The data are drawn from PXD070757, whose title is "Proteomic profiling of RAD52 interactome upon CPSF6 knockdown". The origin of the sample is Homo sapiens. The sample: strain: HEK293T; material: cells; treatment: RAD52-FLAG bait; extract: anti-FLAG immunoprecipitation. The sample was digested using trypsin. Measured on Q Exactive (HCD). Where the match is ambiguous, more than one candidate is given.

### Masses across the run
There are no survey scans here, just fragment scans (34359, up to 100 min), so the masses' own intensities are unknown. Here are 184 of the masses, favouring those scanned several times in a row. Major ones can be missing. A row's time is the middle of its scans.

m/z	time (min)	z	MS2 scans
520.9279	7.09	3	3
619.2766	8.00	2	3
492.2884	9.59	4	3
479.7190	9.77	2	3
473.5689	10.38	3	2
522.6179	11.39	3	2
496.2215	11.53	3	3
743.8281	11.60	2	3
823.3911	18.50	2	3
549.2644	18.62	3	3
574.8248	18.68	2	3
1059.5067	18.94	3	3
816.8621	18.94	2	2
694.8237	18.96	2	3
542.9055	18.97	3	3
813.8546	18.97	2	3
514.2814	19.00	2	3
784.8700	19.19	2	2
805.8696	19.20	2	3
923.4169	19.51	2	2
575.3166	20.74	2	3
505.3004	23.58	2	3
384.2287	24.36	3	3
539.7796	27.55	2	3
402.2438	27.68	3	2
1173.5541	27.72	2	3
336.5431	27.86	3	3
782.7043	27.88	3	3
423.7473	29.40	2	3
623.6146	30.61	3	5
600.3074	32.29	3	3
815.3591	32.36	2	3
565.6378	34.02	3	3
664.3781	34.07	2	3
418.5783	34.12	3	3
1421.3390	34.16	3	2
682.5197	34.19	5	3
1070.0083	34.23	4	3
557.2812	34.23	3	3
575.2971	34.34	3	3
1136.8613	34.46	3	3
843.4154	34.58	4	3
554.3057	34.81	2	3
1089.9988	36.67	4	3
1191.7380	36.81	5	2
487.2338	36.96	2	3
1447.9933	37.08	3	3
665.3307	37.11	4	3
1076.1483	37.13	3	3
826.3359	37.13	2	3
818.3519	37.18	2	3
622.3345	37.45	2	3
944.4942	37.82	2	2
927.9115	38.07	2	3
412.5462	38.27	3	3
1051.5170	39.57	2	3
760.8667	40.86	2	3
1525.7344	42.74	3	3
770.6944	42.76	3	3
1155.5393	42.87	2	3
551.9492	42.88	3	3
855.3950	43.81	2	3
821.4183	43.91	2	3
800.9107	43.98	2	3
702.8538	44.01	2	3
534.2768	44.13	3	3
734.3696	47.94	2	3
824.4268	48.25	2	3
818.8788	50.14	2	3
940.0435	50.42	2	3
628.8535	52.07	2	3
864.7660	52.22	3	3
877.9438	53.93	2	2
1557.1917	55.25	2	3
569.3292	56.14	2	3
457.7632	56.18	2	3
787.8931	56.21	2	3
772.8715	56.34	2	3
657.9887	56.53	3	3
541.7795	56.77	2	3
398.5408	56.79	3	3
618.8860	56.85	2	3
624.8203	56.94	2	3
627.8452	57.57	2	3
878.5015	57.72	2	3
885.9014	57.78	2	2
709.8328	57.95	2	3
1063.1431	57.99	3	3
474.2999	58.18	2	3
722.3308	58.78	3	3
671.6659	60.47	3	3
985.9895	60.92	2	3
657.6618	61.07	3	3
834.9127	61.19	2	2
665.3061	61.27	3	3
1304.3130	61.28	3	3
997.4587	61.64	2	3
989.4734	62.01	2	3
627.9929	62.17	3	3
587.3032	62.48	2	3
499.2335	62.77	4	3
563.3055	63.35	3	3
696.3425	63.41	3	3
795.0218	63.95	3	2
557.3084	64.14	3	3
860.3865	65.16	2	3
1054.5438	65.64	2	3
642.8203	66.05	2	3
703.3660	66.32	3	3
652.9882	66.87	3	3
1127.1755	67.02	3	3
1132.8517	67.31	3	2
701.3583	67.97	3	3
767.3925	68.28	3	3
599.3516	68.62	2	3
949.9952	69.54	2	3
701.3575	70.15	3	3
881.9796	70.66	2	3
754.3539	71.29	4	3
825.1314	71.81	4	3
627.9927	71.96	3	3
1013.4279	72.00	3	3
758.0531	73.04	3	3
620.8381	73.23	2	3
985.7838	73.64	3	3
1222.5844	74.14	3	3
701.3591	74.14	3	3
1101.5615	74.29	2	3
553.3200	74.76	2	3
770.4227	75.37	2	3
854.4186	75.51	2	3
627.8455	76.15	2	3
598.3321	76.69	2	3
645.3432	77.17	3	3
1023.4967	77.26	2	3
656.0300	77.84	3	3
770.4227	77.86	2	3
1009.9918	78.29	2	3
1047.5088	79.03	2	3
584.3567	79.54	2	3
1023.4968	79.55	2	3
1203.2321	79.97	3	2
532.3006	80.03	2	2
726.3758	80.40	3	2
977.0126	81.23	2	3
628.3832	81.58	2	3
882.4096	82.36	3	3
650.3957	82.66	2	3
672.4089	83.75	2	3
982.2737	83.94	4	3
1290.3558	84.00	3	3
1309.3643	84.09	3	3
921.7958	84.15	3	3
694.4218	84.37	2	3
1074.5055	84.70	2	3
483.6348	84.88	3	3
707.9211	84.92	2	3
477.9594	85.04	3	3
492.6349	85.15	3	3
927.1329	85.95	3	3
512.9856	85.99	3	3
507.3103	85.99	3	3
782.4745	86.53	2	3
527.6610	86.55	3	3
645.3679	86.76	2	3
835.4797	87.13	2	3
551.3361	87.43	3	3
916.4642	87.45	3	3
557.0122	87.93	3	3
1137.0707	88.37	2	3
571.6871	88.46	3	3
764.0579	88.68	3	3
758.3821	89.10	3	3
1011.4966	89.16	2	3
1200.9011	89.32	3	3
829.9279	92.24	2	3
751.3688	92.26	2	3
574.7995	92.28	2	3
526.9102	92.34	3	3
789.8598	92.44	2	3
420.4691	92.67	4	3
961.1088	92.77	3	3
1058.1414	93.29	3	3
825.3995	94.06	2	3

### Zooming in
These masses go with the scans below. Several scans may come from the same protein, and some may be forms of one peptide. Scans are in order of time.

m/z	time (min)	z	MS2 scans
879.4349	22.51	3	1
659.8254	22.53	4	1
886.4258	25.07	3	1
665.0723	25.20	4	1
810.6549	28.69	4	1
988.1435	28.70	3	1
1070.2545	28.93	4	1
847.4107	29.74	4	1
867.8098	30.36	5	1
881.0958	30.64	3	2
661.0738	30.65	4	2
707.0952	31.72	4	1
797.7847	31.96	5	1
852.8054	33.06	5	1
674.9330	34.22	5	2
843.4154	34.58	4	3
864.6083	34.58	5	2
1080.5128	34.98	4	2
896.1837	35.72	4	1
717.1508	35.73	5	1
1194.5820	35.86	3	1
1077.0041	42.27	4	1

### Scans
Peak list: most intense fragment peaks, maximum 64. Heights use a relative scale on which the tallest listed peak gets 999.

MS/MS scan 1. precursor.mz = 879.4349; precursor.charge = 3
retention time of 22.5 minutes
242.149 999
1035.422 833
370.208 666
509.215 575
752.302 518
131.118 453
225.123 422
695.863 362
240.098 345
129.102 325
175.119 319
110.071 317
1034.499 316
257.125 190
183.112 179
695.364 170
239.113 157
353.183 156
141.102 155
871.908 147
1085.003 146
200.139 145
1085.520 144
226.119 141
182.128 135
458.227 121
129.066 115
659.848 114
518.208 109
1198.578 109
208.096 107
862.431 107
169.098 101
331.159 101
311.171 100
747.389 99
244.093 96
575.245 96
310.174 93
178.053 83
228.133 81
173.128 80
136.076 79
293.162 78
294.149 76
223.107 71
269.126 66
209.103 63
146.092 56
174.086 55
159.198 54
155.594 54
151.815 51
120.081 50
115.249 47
Suggested sequence: LQQVTSPSRPSHAVIPADQDC(cam)SSR - very likely
Source protein: DNA repair protein RAD52 homolog (RAD52, P43351)
Marked peaks: b2 242.15, y9 1035.42, b3 370.21, y4 509.22, y6 752.30, b2-NH3 225.12, y1 175.12, immonium H 110.07, int(QQ) 257.13, b13^2+ 695.36, b3-NH3 353.18, int(PA-CO) 141.10, int(QV-CO) 200.14, b12^2+ 659.85, y9^2+ 518.21, int(PA) 169.10, int(DQ) 244.09, int(QV) 228.13, int(HA) 209.10

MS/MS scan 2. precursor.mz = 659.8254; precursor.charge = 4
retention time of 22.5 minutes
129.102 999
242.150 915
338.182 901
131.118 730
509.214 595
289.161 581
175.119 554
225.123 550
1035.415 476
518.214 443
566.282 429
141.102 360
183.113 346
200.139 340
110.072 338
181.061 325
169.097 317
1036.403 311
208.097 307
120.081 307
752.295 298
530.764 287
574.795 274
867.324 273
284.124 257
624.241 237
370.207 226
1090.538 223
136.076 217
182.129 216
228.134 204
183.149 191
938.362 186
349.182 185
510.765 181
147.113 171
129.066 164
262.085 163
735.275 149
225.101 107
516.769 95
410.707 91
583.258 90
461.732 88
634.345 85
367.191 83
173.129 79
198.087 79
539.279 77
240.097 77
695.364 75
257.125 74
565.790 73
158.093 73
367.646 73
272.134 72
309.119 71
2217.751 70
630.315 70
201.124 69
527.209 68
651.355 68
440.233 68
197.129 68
The same neutral mass as scan 1, at another charge and at about the same time. Shared peaks include scan 1's b2, b3, b13^2+, y1, y4, y6, y9 and y9^2+.
Suggested sequence: LQQVTSPSRPSHAVIPADQDC(cam)SSR - near certain
Source protein: DNA repair protein RAD52 homolog (RAD52, P43351)
Marked peaks: b2 242.15, y4 509.21, y1 175.12, b2-NH3 225.12, y9 1035.42, y9^2+ 518.21, immonium H 110.07, y6 752.30, y7 867.32, int(PAD) 284.12, y5 624.24, b3 370.21, y8 938.36, y3 349.18, y6-NH3 735.28, b13^2+ 695.36, y1-NH3 158.09, y6-H2O^2+ 367.65, int(PADQD) 527.21, b12^3+ 440.23

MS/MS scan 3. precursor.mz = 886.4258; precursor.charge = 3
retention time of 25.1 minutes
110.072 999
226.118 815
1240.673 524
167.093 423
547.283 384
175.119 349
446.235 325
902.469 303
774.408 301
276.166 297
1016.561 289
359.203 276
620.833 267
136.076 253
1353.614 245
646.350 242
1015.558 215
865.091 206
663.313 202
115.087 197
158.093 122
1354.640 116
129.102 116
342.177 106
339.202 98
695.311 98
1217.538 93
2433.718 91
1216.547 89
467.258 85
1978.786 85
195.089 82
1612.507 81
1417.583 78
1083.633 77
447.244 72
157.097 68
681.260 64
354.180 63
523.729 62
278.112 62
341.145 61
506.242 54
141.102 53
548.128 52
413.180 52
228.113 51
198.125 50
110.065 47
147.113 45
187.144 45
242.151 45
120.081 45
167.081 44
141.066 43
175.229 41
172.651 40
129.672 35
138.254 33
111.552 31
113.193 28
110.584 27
Suggested sequence: YNSC(cam)RPNM(ox)ALGHPQLQQVTSPSR - near certain
Source protein: DNA repair protein RAD52 homolog (RAD52, P43351)
Marked peaks: immonium H 110.07, int(PQ) 226.12, y11 1240.67, int(GH-CO) 167.09, y5 547.28, y1 175.12, y4 446.24, y8 902.47, y7 774.41, y3 359.20, y11^2+ 620.83, immonium Y 136.08, b12-CH4SO 1353.61, y6 646.35, y9 1015.56, parent-CH4SO^3+ 865.09, y1-NH3 158.09, y3-NH3 342.18, int(PQL) 339.20, b11-CH4SO 1216.55, int(PQLQ) 467.26, int(GH) 195.09, b2 278.11, b5^2+ 341.15, int(PQ-CO) 198.13, int(QL) 242.15

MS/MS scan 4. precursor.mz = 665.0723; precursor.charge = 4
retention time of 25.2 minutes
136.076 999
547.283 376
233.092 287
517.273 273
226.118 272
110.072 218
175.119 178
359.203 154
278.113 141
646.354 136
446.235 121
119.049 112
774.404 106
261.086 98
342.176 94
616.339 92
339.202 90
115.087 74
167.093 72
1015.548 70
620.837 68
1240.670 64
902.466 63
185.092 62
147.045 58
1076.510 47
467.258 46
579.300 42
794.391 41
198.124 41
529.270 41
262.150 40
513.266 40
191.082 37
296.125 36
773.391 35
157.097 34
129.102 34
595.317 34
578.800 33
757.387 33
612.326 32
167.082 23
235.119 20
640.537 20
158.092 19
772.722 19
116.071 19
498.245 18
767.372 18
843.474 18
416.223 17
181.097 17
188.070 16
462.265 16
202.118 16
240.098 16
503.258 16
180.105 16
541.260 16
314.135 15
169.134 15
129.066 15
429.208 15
The same neutral mass as scan 3, at another charge and at about the same time. Recurring here: scan 3's y4, y5, y6, y7, y8, y9, y11 and y11^2+.
Suggested sequence: YNSC(cam)RPNM(ox)ALGHPQLQQVTSPSR - near certain
Source protein: DNA repair protein RAD52 homolog (RAD52, P43351)
Marked peaks: immonium Y 136.08, y5 547.28, int(PQ) 226.12, immonium H 110.07, y1 175.12, y3 359.20, b2 278.11, y6 646.35, y4 446.24, y7 774.40, b2-NH3 261.09, y3-NH3 342.18, int(PQL) 339.20, y9 1015.55, y11^2+ 620.84, y11 1240.67, y8 902.47, int(SP) 185.09, int(PQLQ) 467.26, int(PQ-CO) 198.12, y5-H2O 529.27, y2 262.15, int(SP-CO) 157.10, int(PQLQQ) 595.32, y7-NH3 757.39, y11-NH3^2+ 612.33, int(SP-H2O) 167.08, int(HP) 235.12, y1-NH3 158.09, y3^2+ 180.11, y4-NH3 429.21

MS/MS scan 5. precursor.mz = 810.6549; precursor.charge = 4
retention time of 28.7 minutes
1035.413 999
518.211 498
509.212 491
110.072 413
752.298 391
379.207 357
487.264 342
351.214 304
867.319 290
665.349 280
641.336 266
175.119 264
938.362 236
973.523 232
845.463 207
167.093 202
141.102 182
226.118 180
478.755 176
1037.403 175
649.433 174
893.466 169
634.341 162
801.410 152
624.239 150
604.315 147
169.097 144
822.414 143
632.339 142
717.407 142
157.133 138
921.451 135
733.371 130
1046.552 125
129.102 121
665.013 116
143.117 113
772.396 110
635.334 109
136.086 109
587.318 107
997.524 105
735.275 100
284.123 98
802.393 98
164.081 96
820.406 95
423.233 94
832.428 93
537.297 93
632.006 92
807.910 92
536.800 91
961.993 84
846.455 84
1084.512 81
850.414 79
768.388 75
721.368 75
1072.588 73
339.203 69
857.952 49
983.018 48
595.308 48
Compared with scan 1, this peptide measures about 603.31 Da heavier. The peaks in common include scan 1's y1, y4, y6, y9 and y9^2+. Moved by the same mass: that scan's b2 to 845.46 (b8 here), b3 to 973.52 (b9 here).
Suggested sequence: ALGHPQLQQVTSPSRPSHAVIPADQDC(cam)SSR - near certain
Source protein: DNA repair protein RAD52 homolog (RAD52, P43351)
Marked peaks: y9 1035.41, y9^2+ 518.21, y4 509.21, immonium H 110.07, y6 752.30, b4 379.21, b9^2+ 487.26, a4 351.21, y7 867.32, b18^3+ 641.34, y1 175.12, y8 938.36, b9 973.52, b8 845.46, int(PA-CO) 141.10, int(PQ) 226.12, b9-NH3^2+ 478.76, y5 624.24, b6 604.32, int(PA) 169.10, b7 717.41, a2 157.13, b20^2+ 1046.55, b19^3+ 665.01, b11^2+ 587.32, y6-NH3 735.28, int(PAD) 284.12, b8^2+ 423.23, b10^2+ 13C 537.30, b10^2+ 536.80, y20^2+ 1084.51, b10 1072.59, int(PQL) 339.20

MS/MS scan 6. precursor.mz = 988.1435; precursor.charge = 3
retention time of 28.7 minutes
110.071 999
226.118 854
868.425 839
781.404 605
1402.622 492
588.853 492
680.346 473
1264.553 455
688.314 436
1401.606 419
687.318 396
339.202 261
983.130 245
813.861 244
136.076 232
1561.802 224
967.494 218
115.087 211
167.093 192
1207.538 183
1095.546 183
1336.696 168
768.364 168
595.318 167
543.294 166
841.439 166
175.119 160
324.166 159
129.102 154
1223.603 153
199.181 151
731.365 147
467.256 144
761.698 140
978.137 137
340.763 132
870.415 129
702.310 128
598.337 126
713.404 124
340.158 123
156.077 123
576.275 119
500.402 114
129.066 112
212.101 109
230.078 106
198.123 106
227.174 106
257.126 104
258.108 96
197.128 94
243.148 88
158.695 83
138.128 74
Suggested sequence: YNSC(cam)RPNMALGHPQLQQVTSPSRPSH - very likely
Source protein: DNA repair protein RAD52 homolog (RAD52, P43351)
Marked peaks: immonium H 110.07, int(PQ) 226.12, y8 868.43, y14^2+ 781.40, y6 680.35, b11 1264.55, b12 1401.61, int(PQL) 339.20, b14^2+ 813.86, immonium Y 136.08, y14 1561.80, y9 967.49, b10 1207.54, y10 1095.55, y12 1336.70, int(PQLQQ) 595.32, y11 1223.60, b15^2+ 870.42, y3 340.16, y1 156.08, int(PN) 212.10, int(PQ-CO) 198.12, int(QQ) 257.13

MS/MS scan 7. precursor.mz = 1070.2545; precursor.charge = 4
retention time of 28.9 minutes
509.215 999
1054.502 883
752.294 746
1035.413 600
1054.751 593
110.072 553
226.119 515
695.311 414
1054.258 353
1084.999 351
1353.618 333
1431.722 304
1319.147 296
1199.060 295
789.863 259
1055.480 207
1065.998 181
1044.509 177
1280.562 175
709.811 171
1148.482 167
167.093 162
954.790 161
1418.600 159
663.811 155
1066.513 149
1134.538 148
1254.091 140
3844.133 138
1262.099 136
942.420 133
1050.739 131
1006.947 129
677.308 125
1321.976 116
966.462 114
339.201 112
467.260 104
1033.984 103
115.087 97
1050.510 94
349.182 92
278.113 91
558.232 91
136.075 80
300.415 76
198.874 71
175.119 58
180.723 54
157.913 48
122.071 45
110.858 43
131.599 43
Relative to scan 5, this peptide measures about 1038.40 Da heavier. Recurring here: scan 5's y1, y4, y6 and y9. Moved by the same mass, divided by the ion's charge: that scan's b8^2+ to 942.42 (b16^2+ here).
Suggested sequence: YNSC(cam)RPNM(ox)ALGHPQLQQVTSPSRPSHAVIPADQDC(cam)SSR - very likely
Source protein: DNA repair protein RAD52 homolog (RAD52, P43351)
Marked peaks: y4 509.22, parent-CH4SO^4+ 13C 1054.50, y6 752.29, y9 1035.41, parent-CH4SO^4+ 13C2 1054.75, immonium H 110.07, parent-CH4SO^4+ 1054.26, parent-NH3^4+ 1066.00, b11 1280.56, y10 1148.48, y23^2+ 1262.10, b16^2+ 942.42, int(PQL) 339.20, int(PQLQ) 467.26, y19^2+ 1033.98, y3 349.18, b2 278.11, immonium Y 136.08, y1 175.12

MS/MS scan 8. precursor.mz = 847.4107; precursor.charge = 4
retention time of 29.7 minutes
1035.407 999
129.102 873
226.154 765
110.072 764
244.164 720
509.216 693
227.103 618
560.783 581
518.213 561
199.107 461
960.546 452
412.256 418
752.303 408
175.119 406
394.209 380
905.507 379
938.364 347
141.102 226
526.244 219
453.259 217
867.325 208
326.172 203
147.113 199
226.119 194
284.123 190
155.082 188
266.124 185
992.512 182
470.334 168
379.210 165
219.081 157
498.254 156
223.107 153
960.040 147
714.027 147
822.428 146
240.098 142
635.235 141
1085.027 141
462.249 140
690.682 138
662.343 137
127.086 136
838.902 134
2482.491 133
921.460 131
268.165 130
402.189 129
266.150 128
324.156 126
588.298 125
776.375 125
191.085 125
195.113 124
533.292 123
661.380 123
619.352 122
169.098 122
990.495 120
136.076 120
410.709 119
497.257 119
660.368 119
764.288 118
Compared with scan 7, the neutral mass is about 891.38 Da lighter. Shared peaks include that scan's y1, y4, y6 and y9.
Suggested sequence: M(ox)ALGHPQLQQVTSPSRPSHAVIPADQDC(cam)SSR - very likely
Source protein: DNA repair protein RAD52 homolog (RAD52, P43351)
Marked peaks: y9 1035.41, immonium H 110.07, y4 509.22, b10^2+ 560.78, y9^2+ 518.21, y6 752.30, y1 175.12, y8 938.36, b5 526.24, y7 867.33, int(PAD) 284.12, b2-CH4SO 155.08, b9 992.51, int(ALGH) 379.21, b2 219.08, b20^3+ 714.03, b5-CH4SO 462.25, b3-CH4SO 268.17, a2 191.09

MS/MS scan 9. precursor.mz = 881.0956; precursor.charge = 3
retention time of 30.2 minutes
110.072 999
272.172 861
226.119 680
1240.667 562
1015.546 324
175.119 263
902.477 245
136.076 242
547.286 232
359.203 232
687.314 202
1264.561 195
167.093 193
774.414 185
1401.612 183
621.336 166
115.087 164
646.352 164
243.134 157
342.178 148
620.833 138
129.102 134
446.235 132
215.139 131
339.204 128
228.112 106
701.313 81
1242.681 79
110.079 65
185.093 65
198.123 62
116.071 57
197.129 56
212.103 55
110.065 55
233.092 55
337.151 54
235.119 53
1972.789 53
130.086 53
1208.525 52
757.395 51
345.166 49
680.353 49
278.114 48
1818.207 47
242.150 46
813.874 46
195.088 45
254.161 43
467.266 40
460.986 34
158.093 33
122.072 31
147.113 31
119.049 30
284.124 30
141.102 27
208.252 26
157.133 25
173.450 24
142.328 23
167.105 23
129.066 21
Compared with scan 3, this peptide measures about 15.99 Da lighter. The peaks in common include scan 3's y4, y5, y6, y7, y8, y9, y11 and y11^2+.
Suggested sequence: YNSC(cam)RPNMALGHPQLQQVTSPSR - near certain
Source protein: DNA repair protein RAD52 homolog (RAD52, P43351)
Marked peaks: immonium H 110.07, int(PQ) 226.12, y11 1240.67, y9 1015.55, y1 175.12, y8 902.48, immonium Y 136.08, y5 547.29, y3 359.20, b11 1264.56, int(GH-CO) 167.09, y7 774.41, b12 1401.61, y11^2+ 13C 621.34, y6 646.35, y3-NH3 342.18, y11^2+ 620.83, y4 446.24, int(PQL) 339.20, b12^2+ 701.31, int(SP) 185.09, int(PQ-CO) 198.12, int(PN) 212.10, a3 337.15, int(HP) 235.12, y7-NH3 757.40, y12-H2O^2+ 680.35, b2 278.11, int(QL) 242.15, b14^2+ 813.87, int(GH) 195.09, int(RP) 254.16, y1-NH3 158.09

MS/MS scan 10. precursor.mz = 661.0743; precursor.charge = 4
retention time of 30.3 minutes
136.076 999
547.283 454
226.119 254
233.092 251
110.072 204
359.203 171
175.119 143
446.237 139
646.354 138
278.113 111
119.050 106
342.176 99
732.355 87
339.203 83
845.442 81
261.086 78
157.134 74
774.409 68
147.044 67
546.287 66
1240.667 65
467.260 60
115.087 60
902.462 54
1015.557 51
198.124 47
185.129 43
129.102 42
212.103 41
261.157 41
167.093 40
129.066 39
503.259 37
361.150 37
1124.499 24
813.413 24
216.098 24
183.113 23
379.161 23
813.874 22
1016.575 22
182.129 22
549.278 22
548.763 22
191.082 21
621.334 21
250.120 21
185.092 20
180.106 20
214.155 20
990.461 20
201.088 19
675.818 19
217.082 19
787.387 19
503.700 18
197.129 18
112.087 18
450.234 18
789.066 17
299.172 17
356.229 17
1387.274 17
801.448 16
The same neutral mass as scan 9, at another charge and at about the same time. Recurring here: scan 9's y3, y4, y5, y6, y7, y8, y9 and y11.
Suggested sequence: YNSC(cam)RPNMALGHPQLQQVTSPSR - very likely
Source protein: DNA repair protein RAD52 homolog (RAD52, P43351)
Marked peaks: immonium Y 136.08, y5 547.28, int(PQ) 226.12, immonium H 110.07, y3 359.20, y1 175.12, y4 446.24, y6 646.35, b2 278.11, y3-NH3 342.18, int(PQL) 339.20, b2-NH3 261.09, int(AL-CO) 157.13, y7 774.41, y11 1240.67, int(PQLQ) 467.26, y8 902.46, y9 1015.56, int(PQ-CO) 198.12, int(AL) 185.13, int(PN) 212.10, b14^2+ 813.87, a2 250.12, int(SP) 185.09, y3^2+ 180.11, b8-NH3^2+ 503.70, immonium R-NH3 112.09

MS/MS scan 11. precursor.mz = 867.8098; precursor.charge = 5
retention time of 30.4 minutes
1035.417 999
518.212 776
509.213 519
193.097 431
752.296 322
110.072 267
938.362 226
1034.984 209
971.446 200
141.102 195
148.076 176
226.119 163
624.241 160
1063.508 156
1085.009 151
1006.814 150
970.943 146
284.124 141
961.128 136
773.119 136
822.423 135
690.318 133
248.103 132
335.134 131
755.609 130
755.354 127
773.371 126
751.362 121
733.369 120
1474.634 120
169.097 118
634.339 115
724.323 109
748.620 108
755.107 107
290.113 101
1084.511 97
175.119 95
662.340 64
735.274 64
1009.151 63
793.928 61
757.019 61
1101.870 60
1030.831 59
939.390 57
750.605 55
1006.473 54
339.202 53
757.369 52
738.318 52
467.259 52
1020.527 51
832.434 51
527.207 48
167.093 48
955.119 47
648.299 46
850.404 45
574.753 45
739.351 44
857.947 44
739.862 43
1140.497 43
Suggested sequence: (cam)-YNSC(cam)RPNM(ox)ALGHPQLQQVTSPSRPSHAVIPADQDC(cam)SSR - long shot
Source protein: DNA repair protein RAD52 homolog (RAD52, P43351), if the peptide is right
Marked peaks: y9 1035.42, y9^2+ 518.21, y4 509.21, a1 193.10, y6 752.30, immonium H 110.07, y8 938.36, b17^2+ 1034.98, b16^2+ 13C 971.45, int(PA-CO) 141.10, int(PQ) 226.12, y5 624.24, b18^2+ 13C 1085.01, b26^3+ 13C 1006.81, b16^2+ 970.94, int(PAD) 284.12, b17^3+ 690.32, b2 335.13, b12 1474.63, int(PA) 169.10, b18^2+ 1084.51, y1 175.12, int(PSRPSH) 662.34, y6-NH3 735.27, b19^3+ 757.02, b26^3+ 1006.47, int(PQL) 339.20, int(PQLQ) 467.26, int(PADQD) 527.21, y10^2+ 574.75

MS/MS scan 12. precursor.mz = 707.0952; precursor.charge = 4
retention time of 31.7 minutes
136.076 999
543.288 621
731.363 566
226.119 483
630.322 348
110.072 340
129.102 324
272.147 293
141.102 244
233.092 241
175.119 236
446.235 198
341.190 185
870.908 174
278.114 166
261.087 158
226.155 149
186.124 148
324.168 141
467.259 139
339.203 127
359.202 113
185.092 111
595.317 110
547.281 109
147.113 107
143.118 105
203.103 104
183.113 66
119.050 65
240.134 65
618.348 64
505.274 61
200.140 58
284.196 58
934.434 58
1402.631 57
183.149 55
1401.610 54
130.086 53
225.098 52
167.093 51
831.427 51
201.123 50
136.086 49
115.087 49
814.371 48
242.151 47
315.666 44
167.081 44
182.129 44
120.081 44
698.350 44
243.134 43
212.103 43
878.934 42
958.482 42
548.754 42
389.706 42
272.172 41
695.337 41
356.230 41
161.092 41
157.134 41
Relative to scan 6, the neutral mass is about 137.06 Da lighter. Recurring here: scan 6's b12. Shifted by that mass: that scan's y3 to 203.10 (y2 here), y6 to 543.29 (y5 here), y8 to 731.36 (y7 here), y10 to 958.48 (y9 here).
Suggested sequence: YNSC(cam)RPNMALGHPQLQQVTSPSRPS - very likely
Source protein: DNA repair protein RAD52 homolog (RAD52, P43351)
Marked peaks: immonium Y 136.08, y5 543.29, y7 731.36, int(PQ) 226.12, y6 630.32, immonium H 110.07, y5^2+ 272.15, y4 446.24, y3-H2O 341.19, b2 278.11, b2-NH3 261.09, int(PQLQ) 467.26, int(PQL) 339.20, y3 359.20, y2-H2O 185.09, int(PQLQQ) 595.32, y2 203.10, int(VT-H2O) 183.11, b16^2+ 934.43, b12 1401.61, int(VT) 201.12, int(QL) 242.15, y6^2+ 315.67, int(PN) 212.10, y9 958.48

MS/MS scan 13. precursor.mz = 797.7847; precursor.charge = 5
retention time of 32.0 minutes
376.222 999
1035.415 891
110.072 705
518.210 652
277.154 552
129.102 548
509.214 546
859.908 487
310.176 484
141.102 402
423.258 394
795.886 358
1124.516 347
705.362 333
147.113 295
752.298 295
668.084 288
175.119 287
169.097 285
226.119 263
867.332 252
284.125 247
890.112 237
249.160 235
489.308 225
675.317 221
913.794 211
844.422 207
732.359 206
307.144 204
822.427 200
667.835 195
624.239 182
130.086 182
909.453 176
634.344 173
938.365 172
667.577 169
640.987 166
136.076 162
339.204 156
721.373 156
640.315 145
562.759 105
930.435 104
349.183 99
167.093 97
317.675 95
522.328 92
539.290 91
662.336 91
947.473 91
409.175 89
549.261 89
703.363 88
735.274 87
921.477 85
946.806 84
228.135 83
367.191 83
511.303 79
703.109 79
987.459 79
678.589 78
Against scan 5, this peptide measures about 745.30 Da heavier. Recurring here: scan 5's y1, y4, y5, y6, y7, y8, y9 and y9^2+. Moved by the same mass, divided by the ion's charge: scan 5's b4 to 1124.52 (b10 here), b8^2+ to 795.89 (b14^2+ here), b9^2+ to 859.91 (b15^2+ here), b10^2+ to 909.45 (b16^2+ here).
Suggested sequence: SC(cam)RPNMALGHPQLQQVTSPSRPSHAVIPADQDC(cam)SSR - very likely
Source protein: DNA repair protein RAD52 homolog (RAD52, P43351)
Marked peaks: y9 1035.42, immonium H 110.07, y9^2+ 518.21, y4 509.21, b15^2+ 859.91, b14^2+ 795.89, b10 1124.52, y6 752.30, y1 175.12, y7 867.33, int(PAD) 284.13, b12^2+ 675.32, y5 624.24, b16^2+ 909.45, y8 938.37, int(PQL) 339.20, b17^3+ 640.32, b10^2+ 562.76, b8 930.44, y3 349.18, int(PSRPSH) 662.34, b7^2+ 409.18, y6-NH3 735.27, b9 987.46

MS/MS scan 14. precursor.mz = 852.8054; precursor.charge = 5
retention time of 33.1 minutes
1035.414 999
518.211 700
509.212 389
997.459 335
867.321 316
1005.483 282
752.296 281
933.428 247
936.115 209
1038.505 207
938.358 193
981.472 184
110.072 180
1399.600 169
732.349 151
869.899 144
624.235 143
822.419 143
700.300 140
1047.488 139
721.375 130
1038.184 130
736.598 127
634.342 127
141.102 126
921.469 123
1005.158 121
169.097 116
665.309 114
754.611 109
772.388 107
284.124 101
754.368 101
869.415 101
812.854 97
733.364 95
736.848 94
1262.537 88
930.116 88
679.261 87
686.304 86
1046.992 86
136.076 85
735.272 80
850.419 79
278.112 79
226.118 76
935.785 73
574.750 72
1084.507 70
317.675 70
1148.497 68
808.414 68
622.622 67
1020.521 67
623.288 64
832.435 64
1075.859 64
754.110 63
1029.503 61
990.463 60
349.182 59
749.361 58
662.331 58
Compared with scan 7, this peptide measures about 18.00 Da lighter. The peaks in common include scan 7's b2, y3, y4, y6, y9 and y10. Shifted by that mass, divided by the ion's charge: that scan's b11 to 1262.54, b16^2+ to 933.43.
Suggested sequence: YNS(-h2o)C(cam)RPNM(ox)ALGHPQLQQVTSPSRPSHAVIPADQDC(cam)SSR - likely
Source protein: DNA repair protein RAD52 homolog (RAD52, P43351), if the peptide is right
Marked peaks: y9 1035.41, y9^2+ 518.21, y4 509.21, b17^2+ 997.46, y7 867.32, y6 752.30, b16^2+ 933.43, b25^3+ 13C 936.12, y8 938.36, b26^3+ 981.47, immonium H 110.07, b12 1399.60, y5 624.24, b12^2+ 700.30, b18^2+ 13C 1047.49, b28^3+ 1038.18, int(PA-CO) 141.10, b27^3+ 1005.16, int(PA) 169.10, b17^3+ 665.31, int(PAD) 284.12, b15^2+ 869.42, b14^2+ 812.85, b11 1262.54, b18^2+ 1046.99, immonium Y 136.08, y6-NH3 735.27, b2 278.11, int(PQ) 226.12, b25^3+ 935.79, y10^2+ 574.75, y20^2+ 1084.51, y10 1148.50, b16^3+ 622.62, b29^3+ 1075.86, y18^2+ 990.46, y3 349.18, int(PSRPSH) 662.33

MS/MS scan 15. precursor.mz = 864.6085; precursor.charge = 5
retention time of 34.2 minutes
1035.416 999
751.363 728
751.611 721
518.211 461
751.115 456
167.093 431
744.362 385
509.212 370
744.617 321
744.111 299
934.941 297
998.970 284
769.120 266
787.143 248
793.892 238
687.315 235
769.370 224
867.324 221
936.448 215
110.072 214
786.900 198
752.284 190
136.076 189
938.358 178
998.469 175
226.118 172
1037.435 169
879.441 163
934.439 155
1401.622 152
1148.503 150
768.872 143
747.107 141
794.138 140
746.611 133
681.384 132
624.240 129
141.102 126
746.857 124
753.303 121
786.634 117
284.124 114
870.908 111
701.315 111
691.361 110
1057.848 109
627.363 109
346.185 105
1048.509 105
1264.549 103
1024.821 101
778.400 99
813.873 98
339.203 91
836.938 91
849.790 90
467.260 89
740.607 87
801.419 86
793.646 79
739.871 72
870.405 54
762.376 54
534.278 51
Suggested sequence: no peptide assigned

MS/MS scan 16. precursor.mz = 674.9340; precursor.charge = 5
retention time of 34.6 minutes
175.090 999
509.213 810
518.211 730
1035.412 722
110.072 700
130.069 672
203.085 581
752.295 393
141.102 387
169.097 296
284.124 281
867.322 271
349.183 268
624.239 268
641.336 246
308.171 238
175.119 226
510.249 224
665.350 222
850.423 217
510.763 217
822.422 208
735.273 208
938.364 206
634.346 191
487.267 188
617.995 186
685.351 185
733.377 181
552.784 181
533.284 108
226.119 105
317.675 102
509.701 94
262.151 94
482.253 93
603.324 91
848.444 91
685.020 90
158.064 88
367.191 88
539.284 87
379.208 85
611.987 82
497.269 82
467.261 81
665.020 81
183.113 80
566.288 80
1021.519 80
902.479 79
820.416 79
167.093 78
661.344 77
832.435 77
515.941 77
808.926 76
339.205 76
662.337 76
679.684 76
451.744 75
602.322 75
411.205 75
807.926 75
Compared with scan 8, the neutral mass is about 15.98 Da lighter. The peaks in common include that scan's y1, y4, y6, y7, y8, y9 and y9^2+. Shifted by that mass, divided by the ion's charge: scan 8's b10^2+ to 552.78.
Suggested sequence: MALGHPQLQQVTSPSRPSHAVIPADQDC(cam)SSR - near certain
Source protein: DNA repair protein RAD52 homolog (RAD52, P43351)
Marked peaks: a2 175.09, y4 509.21, y9^2+ 518.21, y9 1035.41, immonium H 110.07, b2 203.09, y6 752.30, int(PA-CO) 141.10, int(PA) 169.10, int(PAD) 284.12, y7 867.32, y3 349.18, y5 624.24, int(LGH) 308.17, y1 175.12, b5 510.25, y6-NH3 735.27, y8 938.36, b19^3+ 13C 685.35, b10^2+ 552.78, int(PQ) 226.12, y9-NH3^2+ 509.70, y2 262.15, a5 482.25, b8 848.44, b19^3+ 685.02, int(ALGH) 379.21, int(PQLQ) 467.26, int(PQL) 339.21, int(PSRPSH) 662.34, b11^2+ 602.32

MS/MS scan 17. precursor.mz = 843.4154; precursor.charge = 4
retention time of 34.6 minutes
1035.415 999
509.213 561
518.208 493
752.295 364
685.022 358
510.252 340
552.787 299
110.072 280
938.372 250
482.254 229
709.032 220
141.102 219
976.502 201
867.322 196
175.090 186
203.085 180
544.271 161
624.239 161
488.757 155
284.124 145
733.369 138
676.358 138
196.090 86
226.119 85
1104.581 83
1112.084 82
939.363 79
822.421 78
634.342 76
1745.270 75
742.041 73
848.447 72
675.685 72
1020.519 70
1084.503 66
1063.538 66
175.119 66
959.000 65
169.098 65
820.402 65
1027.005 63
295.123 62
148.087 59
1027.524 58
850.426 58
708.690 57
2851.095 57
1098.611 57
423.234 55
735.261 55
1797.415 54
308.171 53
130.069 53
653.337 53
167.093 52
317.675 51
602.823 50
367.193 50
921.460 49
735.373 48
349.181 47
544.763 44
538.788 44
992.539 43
Same neutral mass as scan 16, in a different charge state and at about the same time. Shared peaks include that scan's y3, y4, y5, y6, y7, y8, y9 and y9^2+.
Suggested sequence: MALGHPQLQQVTSPSRPSHAVIPADQDC(cam)SSR - near certain
Source protein: DNA repair protein RAD52 homolog (RAD52, P43351)
Marked peaks: y9 1035.42, y4 509.21, y9^2+ 518.21, y6 752.30, b19^3+ 685.02, b5 510.25, b10^2+ 552.79, immonium H 110.07, y8 938.37, a5 482.25, int(PA-CO) 141.10, b9 976.50, y7 867.32, a2 175.09, b2 203.09, b10-NH3^2+ 544.27, y5 624.24, b9^2+ 488.76, int(PAD) 284.12, int(PQ) 226.12, b10 1104.58, b21^2+ 1112.08, b8 848.45, y20^2+ 1084.50, y1 175.12, int(PA) 169.10, b19^2+ 1027.01, b20^3+ 708.69, y6-NH3 735.26, int(LGH) 308.17, b7 735.37, y3 349.18

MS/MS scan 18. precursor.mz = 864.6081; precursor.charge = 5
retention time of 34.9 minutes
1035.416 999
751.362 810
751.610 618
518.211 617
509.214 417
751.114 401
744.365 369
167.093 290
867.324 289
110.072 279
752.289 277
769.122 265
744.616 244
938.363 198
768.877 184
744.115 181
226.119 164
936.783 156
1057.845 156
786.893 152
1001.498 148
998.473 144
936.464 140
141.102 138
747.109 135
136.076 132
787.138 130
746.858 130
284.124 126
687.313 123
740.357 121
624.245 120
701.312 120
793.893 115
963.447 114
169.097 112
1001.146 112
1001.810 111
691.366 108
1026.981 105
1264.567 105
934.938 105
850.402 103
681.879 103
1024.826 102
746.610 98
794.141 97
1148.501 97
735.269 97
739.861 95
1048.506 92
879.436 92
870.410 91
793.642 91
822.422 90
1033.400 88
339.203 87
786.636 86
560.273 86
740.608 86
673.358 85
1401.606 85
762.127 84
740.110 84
Suggested sequence: no peptide assigned

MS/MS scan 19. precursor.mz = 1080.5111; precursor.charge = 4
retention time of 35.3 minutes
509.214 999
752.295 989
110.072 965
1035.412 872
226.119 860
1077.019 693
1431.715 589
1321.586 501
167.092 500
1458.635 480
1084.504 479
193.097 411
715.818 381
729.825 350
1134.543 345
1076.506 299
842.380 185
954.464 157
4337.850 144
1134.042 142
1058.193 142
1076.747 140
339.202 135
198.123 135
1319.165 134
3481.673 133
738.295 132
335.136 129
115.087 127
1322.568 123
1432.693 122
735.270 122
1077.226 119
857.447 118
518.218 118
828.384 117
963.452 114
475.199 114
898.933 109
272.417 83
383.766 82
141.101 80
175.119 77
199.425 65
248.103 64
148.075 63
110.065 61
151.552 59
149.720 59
Suggested sequence: (cam)-YNSC(cam)RPNMALGHPQLQQVTSPSRPSHAVIPADQDC(cam)SSR - toss-up
Source protein: DNA repair protein RAD52 homolog (RAD52, P43351), if the peptide is right
Marked peaks: y4 509.21, y6 752.30, immonium H 110.07, y9 1035.41, int(PQ) 226.12, b11 1321.59, b12 1458.64, y20^2+ 1084.50, a1 193.10, b12^2+ 729.83, y21^2+ 13C 1134.54, b18^2+ 1076.51, b14^2+ 842.38, y26^3+ 954.46, y21^2+ 1134.04, int(PQL) 339.20, int(PQ-CO) 198.12, b5 738.30, b2 335.14, b25^2+ 1432.69, y6-NH3 735.27, y9^2+ 518.22, b7^2+ 475.20, b15^2+ 898.93, y1 175.12

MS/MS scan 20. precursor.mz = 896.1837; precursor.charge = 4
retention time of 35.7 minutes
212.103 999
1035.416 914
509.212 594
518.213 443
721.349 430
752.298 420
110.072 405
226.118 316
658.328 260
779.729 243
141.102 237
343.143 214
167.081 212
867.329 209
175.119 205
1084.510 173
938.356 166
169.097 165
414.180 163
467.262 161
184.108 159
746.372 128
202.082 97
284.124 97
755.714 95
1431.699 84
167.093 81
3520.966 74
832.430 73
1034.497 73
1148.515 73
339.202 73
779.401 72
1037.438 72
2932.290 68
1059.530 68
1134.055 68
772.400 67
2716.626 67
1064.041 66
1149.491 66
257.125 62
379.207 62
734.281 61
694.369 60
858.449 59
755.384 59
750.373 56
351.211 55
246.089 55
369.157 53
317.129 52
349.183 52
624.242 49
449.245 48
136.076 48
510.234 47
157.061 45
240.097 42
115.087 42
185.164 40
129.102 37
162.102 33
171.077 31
Compared with scan 16, the neutral mass is about 211.07 Da heavier. The peaks in common include scan 16's y3, y4, y5, y6, y7, y8, y9 and y9^2+. Moved by the same mass, divided by the ion's charge: scan 16's b8 to 1059.53 (b10 here), b10^2+ to 658.33 (b12^2+ here), b19^3+ to 755.38 (b21^3+ here).
Suggested sequence: PNMALGHPQLQQVTSPSRPSHAVIPADQDC(cam)SSR - very likely
Source protein: DNA repair protein RAD52 homolog (RAD52, P43351)
Marked peaks: b2 212.10, y9 1035.42, y4 509.21, y9^2+ 518.21, b7 721.35, y6 752.30, immonium H 110.07, int(PQ) 226.12, b12^2+ 658.33, int(PA-CO) 141.10, b3 343.14, y7 867.33, y1 175.12, y20^2+ 1084.51, y8 938.36, int(PA) 169.10, b4 414.18, int(PQLQ) 467.26, a2 184.11, int(PAD) 284.12, b21^3+ 13C 755.71, int(PQL) 339.20, b10 1059.53, y21^2+ 1134.06, b20^2+ 1064.04, int(QQ) 257.13, int(ALGH) 379.21, y6-H2O 734.28, b21^3+ 755.38, int(NM) 246.09, int(NMA) 317.13, y3 349.18, y5 624.24, b5-NH3 510.23

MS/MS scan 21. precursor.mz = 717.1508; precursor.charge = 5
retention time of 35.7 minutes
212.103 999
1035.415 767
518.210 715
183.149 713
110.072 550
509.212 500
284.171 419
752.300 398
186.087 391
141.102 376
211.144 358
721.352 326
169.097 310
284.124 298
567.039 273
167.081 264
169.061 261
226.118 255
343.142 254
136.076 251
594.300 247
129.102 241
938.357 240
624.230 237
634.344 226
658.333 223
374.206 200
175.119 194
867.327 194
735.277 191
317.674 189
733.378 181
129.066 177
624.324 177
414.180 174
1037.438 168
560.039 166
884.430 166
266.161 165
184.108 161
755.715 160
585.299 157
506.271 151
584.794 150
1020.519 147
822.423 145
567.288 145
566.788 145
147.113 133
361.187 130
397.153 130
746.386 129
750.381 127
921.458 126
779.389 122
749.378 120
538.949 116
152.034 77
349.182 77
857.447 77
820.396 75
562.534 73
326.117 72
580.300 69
The same neutral mass as scan 20, in a different charge state and at about the same time. Shared peaks include scan 20's y1, y3, y4, y6, y7, y8, y9 and y9^2+.
Suggested sequence: PNMALGHPQLQQVTSPSRPSHAVIPADQDC(cam)SSR - very likely
Source protein: DNA repair protein RAD52 homolog (RAD52, P43351)
Marked peaks: b2 212.10, y9 1035.42, y9^2+ 518.21, int(IP-CO) 183.15, immonium H 110.07, y4 509.21, y6 752.30, int(PA-CO) 141.10, int(IP) 211.14, b7 721.35, int(PA) 169.10, int(PAD) 284.12, int(PQ) 226.12, b3 343.14, b11^2+ 594.30, y8 938.36, b12^2+ 658.33, y1 175.12, y7 867.33, y6-NH3 735.28, b4 414.18, a2 184.11, b11-H2O^2+ 585.30, b19^2+ 1020.52, b4-NH3 397.15, b14-H2O^2+ 749.38, y3 349.18, b3-NH3 326.12

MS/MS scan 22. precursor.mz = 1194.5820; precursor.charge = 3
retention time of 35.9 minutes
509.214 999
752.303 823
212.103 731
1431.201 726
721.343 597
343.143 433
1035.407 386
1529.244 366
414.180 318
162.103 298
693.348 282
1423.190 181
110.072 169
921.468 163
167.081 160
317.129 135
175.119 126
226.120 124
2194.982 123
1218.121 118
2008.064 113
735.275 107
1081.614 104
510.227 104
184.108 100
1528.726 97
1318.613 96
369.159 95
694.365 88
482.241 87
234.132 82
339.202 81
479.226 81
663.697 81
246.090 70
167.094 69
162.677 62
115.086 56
Same neutral mass as scan 21, in a different charge state and at about the same time. Shared peaks include that scan's b2, b3, b4, b7, y1, y4, y6 and y9.
Suggested sequence: PNMALGHPQLQQVTSPSRPSHAVIPADQDC(cam)SSR - very likely
Source protein: DNA repair protein RAD52 homolog (RAD52, P43351)
Marked peaks: y4 509.21, y6 752.30, b2 212.10, y26^2+ 1431.20, b7 721.34, b3 343.14, y9 1035.41, b4 414.18, a7 693.35, immonium H 110.07, int(NMA) 317.13, y1 175.12, int(PQ) 226.12, y6-NH3 735.28, a2 184.11, y12 1318.61, int(PQL) 339.20, int(NM) 246.09

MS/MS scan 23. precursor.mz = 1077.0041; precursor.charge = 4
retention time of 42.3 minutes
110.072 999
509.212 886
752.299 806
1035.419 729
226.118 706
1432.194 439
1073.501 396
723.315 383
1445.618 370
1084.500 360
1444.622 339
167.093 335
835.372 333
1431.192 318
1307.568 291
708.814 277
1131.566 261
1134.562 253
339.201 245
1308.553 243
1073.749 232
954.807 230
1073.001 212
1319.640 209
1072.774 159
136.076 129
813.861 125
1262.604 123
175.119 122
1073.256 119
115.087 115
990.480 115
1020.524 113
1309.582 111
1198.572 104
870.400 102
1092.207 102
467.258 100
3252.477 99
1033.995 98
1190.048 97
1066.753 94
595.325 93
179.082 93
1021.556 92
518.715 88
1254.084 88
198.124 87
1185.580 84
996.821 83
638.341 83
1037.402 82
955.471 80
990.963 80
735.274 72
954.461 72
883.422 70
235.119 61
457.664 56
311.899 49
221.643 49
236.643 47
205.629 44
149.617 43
Suggested sequence: (carb)-YNSC(cam)RPNMALGHPQLQQVTSPSRPSHAVIPADQDC(cam)SSR - long shot
Source protein: DNA repair protein RAD52 homolog (RAD52, P43351), if the peptide is right
Marked peaks: immonium H 110.07, y4 509.21, y6 752.30, y9 1035.42, int(PQ) 226.12, b12 13C 1445.62, y20^2+ 1084.50, b12 1444.62, b14^2+ 835.37, y26^2+ 1431.19, b11 1307.57, int(PQL) 339.20, b35^3+ 1319.64, immonium Y 136.08, y1 175.12, y18^2+ 990.48, int(PQLQ) 467.26, y19^2+ 1034.00, a1 179.08, int(PQ-CO) 198.12, y6-NH3 735.27, y26^3+ 954.46, int(HP) 235.12

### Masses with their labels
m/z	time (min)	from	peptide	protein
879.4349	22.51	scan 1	LQQVTSPSRPSHAVIPADQDC(cam)SSR	RAD52
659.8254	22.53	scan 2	LQQVTSPSRPSHAVIPADQDC(cam)SSR	RAD52
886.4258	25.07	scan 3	YNSC(cam)RPNM(ox)ALGHPQLQQVTSPSR	RAD52
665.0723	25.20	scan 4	YNSC(cam)RPNM(ox)ALGHPQLQQVTSPSR	RAD52
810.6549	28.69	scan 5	ALGHPQLQQVTSPSRPSHAVIPADQDC(cam)SSR	RAD52
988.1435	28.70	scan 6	YNSC(cam)RPNMALGHPQLQQVTSPSRPSH	RAD52
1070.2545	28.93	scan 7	YNSC(cam)RPNM(ox)ALGHPQLQQVTSPSRPSHAVIPADQDC(cam)SSR	RAD52
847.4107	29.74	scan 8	M(ox)ALGHPQLQQVTSPSRPSHAVIPADQDC(cam)SSR	RAD52
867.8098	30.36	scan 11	(cam)-YNSC(cam)RPNM(ox)ALGHPQLQQVTSPSRPSHAVIPADQDC(cam)SSR (only a guess)	RAD52, if the peptide is right
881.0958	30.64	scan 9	YNSC(cam)RPNMALGHPQLQQVTSPSR	RAD52
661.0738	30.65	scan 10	YNSC(cam)RPNMALGHPQLQQVTSPSR	RAD52
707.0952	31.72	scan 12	YNSC(cam)RPNMALGHPQLQQVTSPSRPS	RAD52
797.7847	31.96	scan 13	SC(cam)RPNMALGHPQLQQVTSPSRPSHAVIPADQDC(cam)SSR	RAD52
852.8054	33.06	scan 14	YNS(-h2o)C(cam)RPNM(ox)ALGHPQLQQVTSPSRPSHAVIPADQDC(cam)SSR (uncertain)	RAD52, if the peptide is right
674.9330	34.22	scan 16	MALGHPQLQQVTSPSRPSHAVIPADQDC(cam)SSR	RAD52
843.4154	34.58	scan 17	MALGHPQLQQVTSPSRPSHAVIPADQDC(cam)SSR	RAD52
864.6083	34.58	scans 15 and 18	unknown	-
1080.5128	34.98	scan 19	(cam)-YNSC(cam)RPNMALGHPQLQQVTSPSRPSHAVIPADQDC(cam)SSR (only a guess)	RAD52, if the peptide is right
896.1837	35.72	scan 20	PNMALGHPQLQQVTSPSRPSHAVIPADQDC(cam)SSR	RAD52
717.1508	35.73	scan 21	PNMALGHPQLQQVTSPSRPSHAVIPADQDC(cam)SSR	RAD52
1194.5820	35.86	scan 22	PNMALGHPQLQQVTSPSRPSHAVIPADQDC(cam)SSR	RAD52
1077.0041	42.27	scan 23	(carb)-YNSC(cam)RPNMALGHPQLQQVTSPSRPSHAVIPADQDC(cam)SSR (only a guess)	RAD52, if the peptide is right

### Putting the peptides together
- Scans 1, 2, 3, 4, 5, 6, 7, 8, 9, 10, 12, 13, 16, 17, 20, 21 and 22: 9 peptides of DNA repair protein RAD52 homolog (RAD52, P43351). These scans cover residues 205-242 of its 418 residues. Scans 11, 14, 19 and 23 may belong here too.